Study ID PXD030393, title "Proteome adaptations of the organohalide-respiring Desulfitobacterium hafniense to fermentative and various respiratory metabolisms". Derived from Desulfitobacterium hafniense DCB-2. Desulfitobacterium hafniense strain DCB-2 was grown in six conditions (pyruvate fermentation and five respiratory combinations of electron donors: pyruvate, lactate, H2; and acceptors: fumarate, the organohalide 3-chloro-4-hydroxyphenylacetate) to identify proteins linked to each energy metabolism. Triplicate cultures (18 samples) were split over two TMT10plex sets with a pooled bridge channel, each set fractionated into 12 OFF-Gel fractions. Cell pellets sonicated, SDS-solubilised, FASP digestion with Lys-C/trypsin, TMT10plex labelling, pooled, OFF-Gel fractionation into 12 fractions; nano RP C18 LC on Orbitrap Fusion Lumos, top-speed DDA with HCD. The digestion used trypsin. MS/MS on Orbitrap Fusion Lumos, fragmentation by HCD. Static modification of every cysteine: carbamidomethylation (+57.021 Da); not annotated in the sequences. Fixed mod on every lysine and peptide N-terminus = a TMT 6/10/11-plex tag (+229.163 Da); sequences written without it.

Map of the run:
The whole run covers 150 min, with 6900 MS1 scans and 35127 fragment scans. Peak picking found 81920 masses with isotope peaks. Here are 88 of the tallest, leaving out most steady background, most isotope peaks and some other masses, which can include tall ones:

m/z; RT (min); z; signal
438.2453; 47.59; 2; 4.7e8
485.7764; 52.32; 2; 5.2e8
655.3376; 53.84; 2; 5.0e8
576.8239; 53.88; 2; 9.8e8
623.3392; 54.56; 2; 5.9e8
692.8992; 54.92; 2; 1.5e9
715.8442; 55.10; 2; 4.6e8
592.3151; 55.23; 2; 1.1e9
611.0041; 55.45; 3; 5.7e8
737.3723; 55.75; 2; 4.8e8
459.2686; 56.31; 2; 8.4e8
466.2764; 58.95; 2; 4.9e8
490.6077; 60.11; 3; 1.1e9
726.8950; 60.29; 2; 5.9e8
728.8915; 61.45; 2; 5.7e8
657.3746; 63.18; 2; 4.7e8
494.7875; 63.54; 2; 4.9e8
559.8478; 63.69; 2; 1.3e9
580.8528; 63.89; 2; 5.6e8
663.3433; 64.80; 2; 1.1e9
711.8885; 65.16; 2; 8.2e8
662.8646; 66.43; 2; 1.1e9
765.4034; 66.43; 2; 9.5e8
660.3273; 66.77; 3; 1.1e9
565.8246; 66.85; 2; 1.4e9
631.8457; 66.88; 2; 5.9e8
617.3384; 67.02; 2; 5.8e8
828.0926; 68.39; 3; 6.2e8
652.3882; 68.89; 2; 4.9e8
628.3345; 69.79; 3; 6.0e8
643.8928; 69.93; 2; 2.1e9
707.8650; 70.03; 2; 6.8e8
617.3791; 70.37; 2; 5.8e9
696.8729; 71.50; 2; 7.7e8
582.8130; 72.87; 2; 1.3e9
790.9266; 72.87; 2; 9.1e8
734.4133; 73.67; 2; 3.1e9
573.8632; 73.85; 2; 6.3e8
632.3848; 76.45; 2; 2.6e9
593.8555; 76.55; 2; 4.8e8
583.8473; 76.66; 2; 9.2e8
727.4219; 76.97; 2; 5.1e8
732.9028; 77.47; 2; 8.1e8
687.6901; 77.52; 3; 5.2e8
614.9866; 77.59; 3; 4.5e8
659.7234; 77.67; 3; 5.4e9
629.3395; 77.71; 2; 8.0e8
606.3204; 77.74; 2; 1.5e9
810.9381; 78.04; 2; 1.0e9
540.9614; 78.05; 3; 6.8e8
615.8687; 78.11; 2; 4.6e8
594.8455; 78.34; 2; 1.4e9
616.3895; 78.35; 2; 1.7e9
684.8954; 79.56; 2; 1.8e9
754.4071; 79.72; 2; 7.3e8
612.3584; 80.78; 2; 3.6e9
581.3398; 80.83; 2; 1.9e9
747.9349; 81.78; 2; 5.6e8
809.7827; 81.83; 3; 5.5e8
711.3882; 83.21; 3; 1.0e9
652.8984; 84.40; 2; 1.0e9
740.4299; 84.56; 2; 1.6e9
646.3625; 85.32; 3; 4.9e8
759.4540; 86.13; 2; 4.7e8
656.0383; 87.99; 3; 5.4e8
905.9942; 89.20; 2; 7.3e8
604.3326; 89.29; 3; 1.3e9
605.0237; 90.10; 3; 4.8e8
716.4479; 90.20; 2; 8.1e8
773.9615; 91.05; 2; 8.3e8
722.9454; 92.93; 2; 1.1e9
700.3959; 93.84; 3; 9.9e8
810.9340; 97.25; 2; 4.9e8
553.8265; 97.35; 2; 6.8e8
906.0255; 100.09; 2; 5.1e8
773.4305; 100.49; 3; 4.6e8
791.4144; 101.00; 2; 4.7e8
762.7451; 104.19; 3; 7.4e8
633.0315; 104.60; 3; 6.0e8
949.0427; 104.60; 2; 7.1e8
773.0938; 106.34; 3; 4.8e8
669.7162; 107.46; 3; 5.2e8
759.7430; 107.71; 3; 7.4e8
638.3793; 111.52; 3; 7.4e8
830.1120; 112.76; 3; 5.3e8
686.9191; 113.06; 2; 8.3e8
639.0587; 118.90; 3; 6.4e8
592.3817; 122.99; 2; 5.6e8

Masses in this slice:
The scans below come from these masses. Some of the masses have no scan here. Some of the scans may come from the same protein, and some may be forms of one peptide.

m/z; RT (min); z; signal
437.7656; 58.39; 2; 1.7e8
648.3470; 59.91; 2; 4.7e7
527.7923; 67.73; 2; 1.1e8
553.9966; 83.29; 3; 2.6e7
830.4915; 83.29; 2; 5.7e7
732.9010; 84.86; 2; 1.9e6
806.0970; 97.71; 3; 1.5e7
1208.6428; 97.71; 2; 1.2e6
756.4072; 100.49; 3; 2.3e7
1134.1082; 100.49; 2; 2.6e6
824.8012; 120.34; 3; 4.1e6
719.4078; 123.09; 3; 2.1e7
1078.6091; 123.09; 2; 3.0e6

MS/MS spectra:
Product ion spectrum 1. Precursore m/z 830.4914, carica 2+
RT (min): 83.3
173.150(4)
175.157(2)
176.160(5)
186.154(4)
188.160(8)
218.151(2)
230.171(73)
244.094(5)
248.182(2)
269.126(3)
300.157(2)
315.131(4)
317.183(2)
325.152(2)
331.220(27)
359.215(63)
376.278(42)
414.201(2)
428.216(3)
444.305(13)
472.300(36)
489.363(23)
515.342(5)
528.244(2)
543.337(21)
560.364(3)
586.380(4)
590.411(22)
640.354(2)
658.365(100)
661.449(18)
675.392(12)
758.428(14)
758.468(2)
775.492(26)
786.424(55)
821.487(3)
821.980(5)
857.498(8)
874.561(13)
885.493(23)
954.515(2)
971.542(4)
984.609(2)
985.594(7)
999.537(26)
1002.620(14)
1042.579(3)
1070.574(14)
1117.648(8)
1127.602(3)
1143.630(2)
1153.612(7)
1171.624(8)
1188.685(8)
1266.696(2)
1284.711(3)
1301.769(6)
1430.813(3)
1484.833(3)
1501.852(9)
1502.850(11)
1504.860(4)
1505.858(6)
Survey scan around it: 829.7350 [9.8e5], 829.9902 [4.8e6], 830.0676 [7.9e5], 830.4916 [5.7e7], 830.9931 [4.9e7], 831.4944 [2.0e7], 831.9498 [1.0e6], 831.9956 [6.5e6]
Peak assignments:
376.278 y1
489.363 y2
590.411 y3
661.449 y4
775.492 y5
874.561 y6
1002.620 y7
1117.648 y8
1188.685 y9
1301.769 y10
359.215 b1
472.300 b2
543.337 b3
658.365 b4
786.424 b5
885.493 b6
999.537 b7
1070.574 b8
1171.624 b9
1284.711 b10
758.468 y5-NH3
984.609 y7-H2O
985.594 y7-NH3
640.354 b4-H2O
1153.612 b9-H2O
1266.696 b10-H2O
331.220 a1
444.305 a2
515.342 a3
758.428 a5
857.498 a6
971.542 a7
1042.579 a8
1143.630 a9
821.487 precursor-H2O++
821.980 precursor-NH3++
244.094 int. DQ
300.157 int. LAD
315.131 int. ADQ
414.201 int. ADQV
428.216 int. LADQ
230.171 cleaved tag
Suggested sequence: ELADQVNATLK - 99%

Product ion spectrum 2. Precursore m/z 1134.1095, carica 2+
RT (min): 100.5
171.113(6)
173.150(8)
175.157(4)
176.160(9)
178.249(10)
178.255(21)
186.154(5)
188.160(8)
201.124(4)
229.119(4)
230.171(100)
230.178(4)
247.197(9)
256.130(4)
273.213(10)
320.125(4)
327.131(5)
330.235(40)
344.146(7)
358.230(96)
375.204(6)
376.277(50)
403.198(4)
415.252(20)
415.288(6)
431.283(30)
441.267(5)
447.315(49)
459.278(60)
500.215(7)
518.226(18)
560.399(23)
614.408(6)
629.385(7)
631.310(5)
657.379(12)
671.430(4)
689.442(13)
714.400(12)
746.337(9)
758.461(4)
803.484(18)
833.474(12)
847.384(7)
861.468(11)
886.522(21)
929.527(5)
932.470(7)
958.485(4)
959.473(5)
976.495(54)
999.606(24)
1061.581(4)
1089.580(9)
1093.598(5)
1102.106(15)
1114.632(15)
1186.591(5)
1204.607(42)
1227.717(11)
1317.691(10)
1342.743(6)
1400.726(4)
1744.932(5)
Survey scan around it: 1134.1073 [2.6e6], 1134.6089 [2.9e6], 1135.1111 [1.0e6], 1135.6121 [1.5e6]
Peak assignments:
376.277 y1
447.315 y2
560.399 y3
689.442 y4
803.484 y5
358.230 b1
459.278 b2
657.379 b4
714.400 b5
861.468 b6
976.495 b7
1089.580 b8
1204.607 b9
1317.691 b10
671.430 y4-H2O
886.522 y6-CH4SO
999.606 y7-CH4SO
1114.632 y8-CH4SO
1227.717 y9-CH4SO
1342.743 y10-CH4SO
1744.932 y14-CH4SO
441.267 b2-H2O
958.485 b7-H2O
959.473 b7-NH3
1186.591 b9-H2O
1400.726 b11-CH4SO
330.235 a1
431.283 a2
629.385 a4
833.474 a6
1061.581 a8
1102.106 precursor-CH4SO++
201.124 int. DI-CO
229.119 int. DI
256.130 int. PTG
320.125 int. GFD
344.146 int. DID
403.198 int. PTGF
518.226 int. PTGFD
631.310 int. PTGFDI
230.171 cleaved tag
Suggested sequence: QTPTGFDIDLM[Oxidation]NEIAK - 99%

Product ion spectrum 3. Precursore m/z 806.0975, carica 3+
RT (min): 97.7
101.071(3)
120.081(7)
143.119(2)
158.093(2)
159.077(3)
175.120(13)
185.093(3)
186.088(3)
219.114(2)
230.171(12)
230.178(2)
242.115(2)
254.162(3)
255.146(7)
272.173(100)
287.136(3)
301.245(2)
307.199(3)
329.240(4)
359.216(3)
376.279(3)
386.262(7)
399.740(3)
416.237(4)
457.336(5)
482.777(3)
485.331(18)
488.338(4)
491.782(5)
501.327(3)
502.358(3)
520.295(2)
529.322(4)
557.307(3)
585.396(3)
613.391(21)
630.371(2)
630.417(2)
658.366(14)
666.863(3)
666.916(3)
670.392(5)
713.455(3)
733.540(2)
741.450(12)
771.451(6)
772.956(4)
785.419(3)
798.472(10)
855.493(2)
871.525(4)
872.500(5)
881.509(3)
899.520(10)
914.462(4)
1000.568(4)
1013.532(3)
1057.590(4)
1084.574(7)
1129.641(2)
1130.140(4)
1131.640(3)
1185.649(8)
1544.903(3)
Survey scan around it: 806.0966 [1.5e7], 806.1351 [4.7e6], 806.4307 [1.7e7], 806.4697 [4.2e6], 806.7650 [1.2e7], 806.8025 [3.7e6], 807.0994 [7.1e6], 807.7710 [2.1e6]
Peak assignments:
175.120 y1
272.173 y2
557.307 y5
670.392 y6
785.419 y7
914.462 y8
1013.532 y9
1084.574 y10
329.240 b1
386.262 b2
485.331 b3
613.391 b4
741.450 b5
798.472 b6
899.520 b7
1000.568 b8
1057.590 b9
1185.649 b10
158.093 y1-NH3
254.162 y2-H2O
255.146 y2-NH3
881.509 b7-H2O
301.245 a1
457.336 a3
585.396 a4
713.455 a5
871.525 a7
159.077 int. GT
186.088 int. QG
219.114 int. FA
287.136 int. QGT
101.071 Imm-Q
120.081 Imm-F
230.171 cleaved tag
Suggested sequence: VGVQQGTTGQFAVEDLGIDPR - 99%

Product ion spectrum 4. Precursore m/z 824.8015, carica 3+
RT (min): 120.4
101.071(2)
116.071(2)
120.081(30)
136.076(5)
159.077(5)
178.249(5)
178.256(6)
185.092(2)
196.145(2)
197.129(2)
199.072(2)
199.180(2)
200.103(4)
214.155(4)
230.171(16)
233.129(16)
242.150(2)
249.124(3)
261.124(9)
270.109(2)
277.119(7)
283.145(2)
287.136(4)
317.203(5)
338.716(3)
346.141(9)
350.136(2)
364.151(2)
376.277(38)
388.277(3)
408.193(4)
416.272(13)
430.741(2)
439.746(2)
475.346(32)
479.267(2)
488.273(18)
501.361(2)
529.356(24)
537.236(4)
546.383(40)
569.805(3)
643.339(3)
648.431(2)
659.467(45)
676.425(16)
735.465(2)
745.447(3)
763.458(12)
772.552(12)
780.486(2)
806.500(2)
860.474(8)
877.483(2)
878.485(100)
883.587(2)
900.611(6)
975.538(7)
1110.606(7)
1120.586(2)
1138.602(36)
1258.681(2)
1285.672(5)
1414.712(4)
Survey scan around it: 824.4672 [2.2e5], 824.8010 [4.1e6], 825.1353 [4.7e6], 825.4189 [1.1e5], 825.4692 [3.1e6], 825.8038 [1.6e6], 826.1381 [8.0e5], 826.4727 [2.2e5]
Peak assignments:
376.277 y1
475.346 y2
546.383 y3
659.467 y4
772.552 y5
900.611 y6
317.203 b1
416.272 b2
529.356 b3
676.425 b4
763.458 b5
878.485 b6
975.538 b7
1138.602 b8
1285.672 b9
1414.712 b10
883.587 y6-NH3
745.447 b5-H2O
860.474 b6-H2O
1120.586 b8-H2O
388.277 a2
501.361 a3
648.431 a4
735.465 a5
1110.606 a8
159.077 int. SA
200.103 int. AQ
214.155 int. QI-CO
233.129 int. PY-CO
242.150 int. QI
249.124 int. FE-CO
261.124 int. PY
277.119 int. FE
287.136 int. SAQ
346.141 int. FES-H2O
350.136 int. FSD
364.151 int. FES
408.193 int. PYF
537.236 int. PYFE
101.071 Imm-Q
120.081 Imm-F
136.076 Imm-Y
230.171 cleaved tag
Suggested sequence: SVLFSDPYFESAQIIAVK - 99%

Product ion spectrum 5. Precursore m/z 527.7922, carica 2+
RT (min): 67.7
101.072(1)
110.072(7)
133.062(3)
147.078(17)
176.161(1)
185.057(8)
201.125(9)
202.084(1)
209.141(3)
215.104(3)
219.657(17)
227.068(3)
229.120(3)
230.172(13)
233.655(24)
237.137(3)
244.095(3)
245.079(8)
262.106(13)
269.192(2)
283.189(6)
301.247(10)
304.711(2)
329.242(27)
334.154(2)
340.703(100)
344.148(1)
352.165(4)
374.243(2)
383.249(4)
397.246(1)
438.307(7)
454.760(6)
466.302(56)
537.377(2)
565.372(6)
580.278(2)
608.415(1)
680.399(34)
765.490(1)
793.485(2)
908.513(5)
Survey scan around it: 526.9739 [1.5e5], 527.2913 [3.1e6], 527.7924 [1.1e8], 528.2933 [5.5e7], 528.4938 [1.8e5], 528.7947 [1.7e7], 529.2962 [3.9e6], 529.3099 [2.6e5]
Peak assignments:
147.078 y1
262.106 y2
329.242 b1
466.302 b2
565.372 b3
680.399 b4
340.703 b4++
793.485 b5
397.246 b5++
908.513 b6
454.760 b6++
244.095 y2-H2O
245.079 y2-NH3
301.247 a1
438.307 a2
537.377 a3
765.490 a5
201.125 int. DI-CO
209.141 int. HV-CO
215.104 int. VD
229.120 int. DI
237.137 int. HV
344.148 int. DID
352.165 int. HVD
101.072 Imm-Q
110.072 Imm-H
230.172 cleaved tag
Suggested sequence: VHVDIDQ - 99%

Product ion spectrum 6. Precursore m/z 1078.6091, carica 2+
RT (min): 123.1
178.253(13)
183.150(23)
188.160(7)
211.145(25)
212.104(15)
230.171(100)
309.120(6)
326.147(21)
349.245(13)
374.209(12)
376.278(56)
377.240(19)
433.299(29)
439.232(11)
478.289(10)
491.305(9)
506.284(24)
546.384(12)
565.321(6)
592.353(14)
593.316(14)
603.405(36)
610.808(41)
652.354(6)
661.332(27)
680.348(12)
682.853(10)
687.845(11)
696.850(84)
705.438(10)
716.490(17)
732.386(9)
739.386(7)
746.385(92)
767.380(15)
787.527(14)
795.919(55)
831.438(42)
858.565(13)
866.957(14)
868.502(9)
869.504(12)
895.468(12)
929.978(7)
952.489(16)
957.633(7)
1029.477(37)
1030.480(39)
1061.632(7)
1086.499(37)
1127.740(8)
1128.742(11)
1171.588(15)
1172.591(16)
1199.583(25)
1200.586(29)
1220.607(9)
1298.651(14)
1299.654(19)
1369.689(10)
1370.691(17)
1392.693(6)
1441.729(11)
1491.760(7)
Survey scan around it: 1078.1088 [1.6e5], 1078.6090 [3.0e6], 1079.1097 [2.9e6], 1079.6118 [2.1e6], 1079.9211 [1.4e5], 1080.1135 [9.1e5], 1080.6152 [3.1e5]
Peak assignments:
376.278 y1
433.299 y2
546.384 y3
603.405 y4
716.490 y5
787.527 y6
858.565 y7
957.633 y8
1127.740 y10
377.240 b1
506.284 b2
593.316 b3
680.348 b4
767.380 b5
1029.477 b7
1086.499 b8
1199.583 b9
1298.651 b10
1369.689 b11
349.245 a1
478.289 a2
565.321 a3
652.354 a4
739.386 a5
1171.588 a9
230.171 cleaved tag
1030.480 b7 M+1
1172.591 a9 M+1
1200.586 b9 M+1
1299.654 b10 M+1
1370.691 b11 M+1
Suggested sequence: FESSSFDGLVAAIGLGK - 99%

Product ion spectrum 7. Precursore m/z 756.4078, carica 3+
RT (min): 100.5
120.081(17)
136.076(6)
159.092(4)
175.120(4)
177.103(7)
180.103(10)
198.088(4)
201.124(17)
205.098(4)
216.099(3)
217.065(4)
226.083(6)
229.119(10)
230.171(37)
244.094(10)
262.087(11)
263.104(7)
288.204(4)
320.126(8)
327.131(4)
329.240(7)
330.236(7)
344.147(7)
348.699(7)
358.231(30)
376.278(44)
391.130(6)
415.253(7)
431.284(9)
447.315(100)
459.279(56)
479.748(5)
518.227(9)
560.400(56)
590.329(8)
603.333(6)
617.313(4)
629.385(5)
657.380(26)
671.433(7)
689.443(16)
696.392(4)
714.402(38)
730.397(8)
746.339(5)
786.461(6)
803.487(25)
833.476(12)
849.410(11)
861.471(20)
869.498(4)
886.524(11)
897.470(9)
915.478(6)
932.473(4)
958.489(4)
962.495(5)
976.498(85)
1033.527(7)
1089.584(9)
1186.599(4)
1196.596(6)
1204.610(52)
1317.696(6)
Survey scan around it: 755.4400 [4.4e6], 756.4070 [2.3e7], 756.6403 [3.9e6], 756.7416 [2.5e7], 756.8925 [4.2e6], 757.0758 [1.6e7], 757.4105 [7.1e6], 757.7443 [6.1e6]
The same neutral mass as scan 2, in a different charge state and at about the same time. Recurring here: scan 2's b8, b9, b10, y1, y2, y3, y4 and y5.
Peak assignments:
376.278 y1
447.315 y2
560.400 y3
689.443 y4
803.487 y5
358.231 b1
459.279 b2
657.380 b4
714.402 b5
861.471 b6
976.498 b7
1089.584 b8
1204.610 b9
1317.696 b10
671.433 y4-H2O
786.461 y5-NH3
886.524 y6-CH4SO
696.392 b5-H2O
958.489 b7-H2O
1186.599 b9-H2O
330.236 a1
431.284 a2
629.385 a4
833.476 a6
177.103 int. GF-CO
201.124 int. DI-CO
205.098 int. GF
216.099 int. NE-CO
226.083 int. NE-H2O
229.119 int. DI
244.094 int. NE
262.087 int. M[Oxidation]N
263.104 int. FD
320.126 int. GFD
344.147 int. DID
391.130 int. M[Oxidation]NE
518.227 int. PTGFD
120.081 Imm-F
230.171 cleaved tag
Suggested sequence: QTPTGFDIDLM[Oxidation]NEIAK - 99%

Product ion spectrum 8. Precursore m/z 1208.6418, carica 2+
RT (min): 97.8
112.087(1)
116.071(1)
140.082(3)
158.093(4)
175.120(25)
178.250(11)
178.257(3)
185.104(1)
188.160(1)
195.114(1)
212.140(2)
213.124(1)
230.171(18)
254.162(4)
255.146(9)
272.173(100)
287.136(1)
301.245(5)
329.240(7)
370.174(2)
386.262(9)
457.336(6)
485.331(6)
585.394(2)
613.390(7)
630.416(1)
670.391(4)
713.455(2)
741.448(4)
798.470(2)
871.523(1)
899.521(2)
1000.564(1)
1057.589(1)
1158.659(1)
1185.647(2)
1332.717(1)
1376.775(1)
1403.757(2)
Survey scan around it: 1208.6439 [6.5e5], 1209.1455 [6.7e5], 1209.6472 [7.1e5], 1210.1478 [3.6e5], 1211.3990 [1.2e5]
The same neutral mass as scan 3, in a different charge state and at about the same time. The peaks in common include that scan's b6, b7, b8, b9, b10, y1, y2 and y6.
Peak assignments:
175.120 y1
272.173 y2
670.391 y6
329.240 b1
386.262 b2
485.331 b3
613.390 b4
741.448 b5
798.470 b6
899.521 b7
1000.564 b8
1057.589 b9
1185.647 b10
1332.717 b11
1403.757 b12
158.093 y1-NH3
254.162 y2-H2O
255.146 y2-NH3
370.174 y3-NH3
301.245 a1
457.336 a3
585.394 a4
713.455 a5
871.523 a7
287.136 int. QGT
112.087 Imm-R-NH3
230.171 cleaved tag
Suggested sequence: VGVQQGTTGQFAVEDLGIDPR - 99%

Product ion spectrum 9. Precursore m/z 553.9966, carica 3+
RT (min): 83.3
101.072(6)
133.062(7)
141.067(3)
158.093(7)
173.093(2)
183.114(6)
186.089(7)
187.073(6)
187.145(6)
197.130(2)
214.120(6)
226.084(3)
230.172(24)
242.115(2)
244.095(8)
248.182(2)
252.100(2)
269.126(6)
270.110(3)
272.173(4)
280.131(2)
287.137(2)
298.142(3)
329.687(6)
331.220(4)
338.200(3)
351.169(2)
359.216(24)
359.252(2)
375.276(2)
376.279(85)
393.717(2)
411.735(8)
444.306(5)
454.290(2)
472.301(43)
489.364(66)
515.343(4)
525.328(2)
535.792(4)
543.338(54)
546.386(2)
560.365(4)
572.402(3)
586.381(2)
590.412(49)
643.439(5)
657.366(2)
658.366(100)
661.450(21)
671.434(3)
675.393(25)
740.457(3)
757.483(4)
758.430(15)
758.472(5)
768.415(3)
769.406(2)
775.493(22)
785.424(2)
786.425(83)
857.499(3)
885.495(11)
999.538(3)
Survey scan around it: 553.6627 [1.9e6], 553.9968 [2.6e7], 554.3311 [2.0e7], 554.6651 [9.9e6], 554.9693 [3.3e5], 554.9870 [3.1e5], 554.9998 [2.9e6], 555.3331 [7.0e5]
Same neutral mass as scan 1, at another charge and at about the same time. Shared peaks include scan 1's b5, b6, b7, y1, y2, y3, y4 and y5.
Peak assignments:
376.279 y1
489.364 y2
590.412 y3
661.450 y4
775.493 y5
359.216 b1
472.301 b2
543.338 b3
658.366 b4
786.425 b5
885.495 b6
999.538 b7
359.252 y1-NH3
572.402 y3-H2O
643.439 y4-H2O
757.483 y5-H2O
758.472 y5-NH3
454.290 b2-H2O
525.328 b3-H2O
768.415 b5-H2O
769.406 b5-NH3
331.220 a1
444.306 a2
515.343 a3
758.430 a5
857.499 a6
158.093 int. NA-CO
173.093 int. AT
186.089 int. NA
187.073 int. AD
214.120 int. VN
244.095 int. DQ
269.126 int. NAT-H2O
287.137 int. NAT
101.072 Imm-Q
230.172 cleaved tag
Suggested sequence: ELADQVNATLK - 99%

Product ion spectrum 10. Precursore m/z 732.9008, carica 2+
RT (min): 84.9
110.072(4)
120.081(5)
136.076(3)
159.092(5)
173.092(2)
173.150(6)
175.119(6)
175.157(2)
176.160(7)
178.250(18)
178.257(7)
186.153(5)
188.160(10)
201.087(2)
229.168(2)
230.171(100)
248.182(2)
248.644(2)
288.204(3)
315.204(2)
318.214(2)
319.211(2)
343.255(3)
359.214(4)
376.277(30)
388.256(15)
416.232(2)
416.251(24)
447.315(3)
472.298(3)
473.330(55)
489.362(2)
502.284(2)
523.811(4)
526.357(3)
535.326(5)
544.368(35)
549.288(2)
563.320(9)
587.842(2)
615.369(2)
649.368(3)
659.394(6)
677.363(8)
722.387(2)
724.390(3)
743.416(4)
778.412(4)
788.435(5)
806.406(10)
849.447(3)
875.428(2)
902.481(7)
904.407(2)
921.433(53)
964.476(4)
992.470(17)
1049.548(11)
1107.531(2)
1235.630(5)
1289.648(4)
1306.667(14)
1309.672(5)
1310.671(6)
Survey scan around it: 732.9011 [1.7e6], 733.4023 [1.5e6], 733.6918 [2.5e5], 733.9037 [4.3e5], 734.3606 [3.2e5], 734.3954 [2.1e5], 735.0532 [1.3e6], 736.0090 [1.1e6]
Peak assignments:
376.277 y1
473.330 y2
544.368 y3
659.394 y4
788.435 y5
902.481 y6
1049.548 y7
416.251 b1
563.320 b2
677.363 b3
806.406 b4
921.433 b5
992.470 b6
526.357 y3-H2O
904.407 b5-NH3
388.256 a1
535.326 a2
649.368 a3
778.412 a4
964.476 a6
724.390 precursor-NH3++
120.081 Imm-F
159.092 Imm-W
230.171 cleaved tag
Suggested sequence: WFNEDAPK - 99%

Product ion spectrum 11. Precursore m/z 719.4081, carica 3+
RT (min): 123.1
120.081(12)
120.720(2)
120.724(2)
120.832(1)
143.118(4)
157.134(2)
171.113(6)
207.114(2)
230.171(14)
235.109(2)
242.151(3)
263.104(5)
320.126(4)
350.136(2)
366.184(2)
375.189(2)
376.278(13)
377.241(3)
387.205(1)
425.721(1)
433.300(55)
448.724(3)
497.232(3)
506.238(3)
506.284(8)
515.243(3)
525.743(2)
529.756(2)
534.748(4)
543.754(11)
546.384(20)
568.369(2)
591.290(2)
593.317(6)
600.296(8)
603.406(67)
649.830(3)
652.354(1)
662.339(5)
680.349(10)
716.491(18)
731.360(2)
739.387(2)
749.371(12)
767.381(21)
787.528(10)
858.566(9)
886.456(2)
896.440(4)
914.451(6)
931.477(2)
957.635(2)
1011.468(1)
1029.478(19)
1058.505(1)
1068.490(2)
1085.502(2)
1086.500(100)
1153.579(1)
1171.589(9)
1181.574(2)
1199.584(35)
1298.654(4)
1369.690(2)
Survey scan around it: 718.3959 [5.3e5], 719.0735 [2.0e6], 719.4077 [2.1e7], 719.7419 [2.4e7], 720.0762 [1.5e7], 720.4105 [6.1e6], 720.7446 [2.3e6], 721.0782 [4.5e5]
The same neutral mass as scan 6, in a different charge state and at about the same time. Shared peaks include that scan's y1, y2, y3, y4, y5, y6, y7 and y8.
Peak assignments:
376.278 y1
433.300 y2
546.384 y3
603.406 y4
716.491 y5
787.528 y6
858.566 y7
957.635 y8
377.241 b1
506.284 b2
593.317 b3
680.349 b4
767.381 b5
914.451 b6
1029.478 b7
1086.500 b8
1199.584 b9
1298.654 b10
1369.690 b11
662.339 b4-H2O
749.371 b5-H2O
896.440 b6-H2O
1011.468 b7-H2O
1068.490 b8-H2O
1181.574 b9-H2O
652.354 a4
739.387 a5
886.456 a6
1058.505 a8
1171.589 a9
143.118 int. GL-CO
171.113 int. GL
207.114 int. SF-CO
235.109 int. SF
242.151 int. VAA
263.104 int. FD
320.126 int. FDG
350.136 int. SFD
120.081 Imm-F
230.171 cleaved tag
Suggested sequence: FESSSFDGLVAAIGLGK - 99%

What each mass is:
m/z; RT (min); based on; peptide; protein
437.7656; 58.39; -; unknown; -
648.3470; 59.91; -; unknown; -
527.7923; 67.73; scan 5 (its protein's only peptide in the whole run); VHVDIDQ; khpA (rests on one peptide)
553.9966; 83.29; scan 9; ELADQVNATLK; Extracellular solute-binding protein family 3 (B8FYZ5)
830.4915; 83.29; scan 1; ELADQVNATLK; Extracellular solute-binding protein family 3 (B8FYZ5)
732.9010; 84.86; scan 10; WFNEDAPK; Extracellular solute-binding protein family 3 (B8FYZ5)
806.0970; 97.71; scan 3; VGVQQGTTGQFAVEDLGIDPR; Extracellular solute-binding protein family 3 (B8FYZ5)
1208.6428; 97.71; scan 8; VGVQQGTTGQFAVEDLGIDPR; Extracellular solute-binding protein family 3 (B8FYZ5)
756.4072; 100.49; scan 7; QTPTGFDIDLM[Oxidation]NEIAK; Extracellular solute-binding protein family 3 (B8FYZ5)
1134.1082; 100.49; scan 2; QTPTGFDIDLM[Oxidation]NEIAK; Extracellular solute-binding protein family 3 (B8FYZ5)
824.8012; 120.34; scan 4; SVLFSDPYFESAQIIAVK; Extracellular solute-binding protein family 3 (B8FYZ5)
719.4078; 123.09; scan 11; FESSSFDGLVAAIGLGK; Extracellular solute-binding protein family 3 (B8FYZ5)
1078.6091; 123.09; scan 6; FESSSFDGLVAAIGLGK; Extracellular solute-binding protein family 3 (B8FYZ5)

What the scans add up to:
- Scans 1, 2, 3, 4, 6, 7, 8, 9, 10 and 11: 6 peptides of Extracellular solute-binding protein family 3 (Dhaf_4752, B8FYZ5). These scans cover residues 66-81, 89-105, 122-139, 155-175, 236-246 and 261-268 of its 269 residues.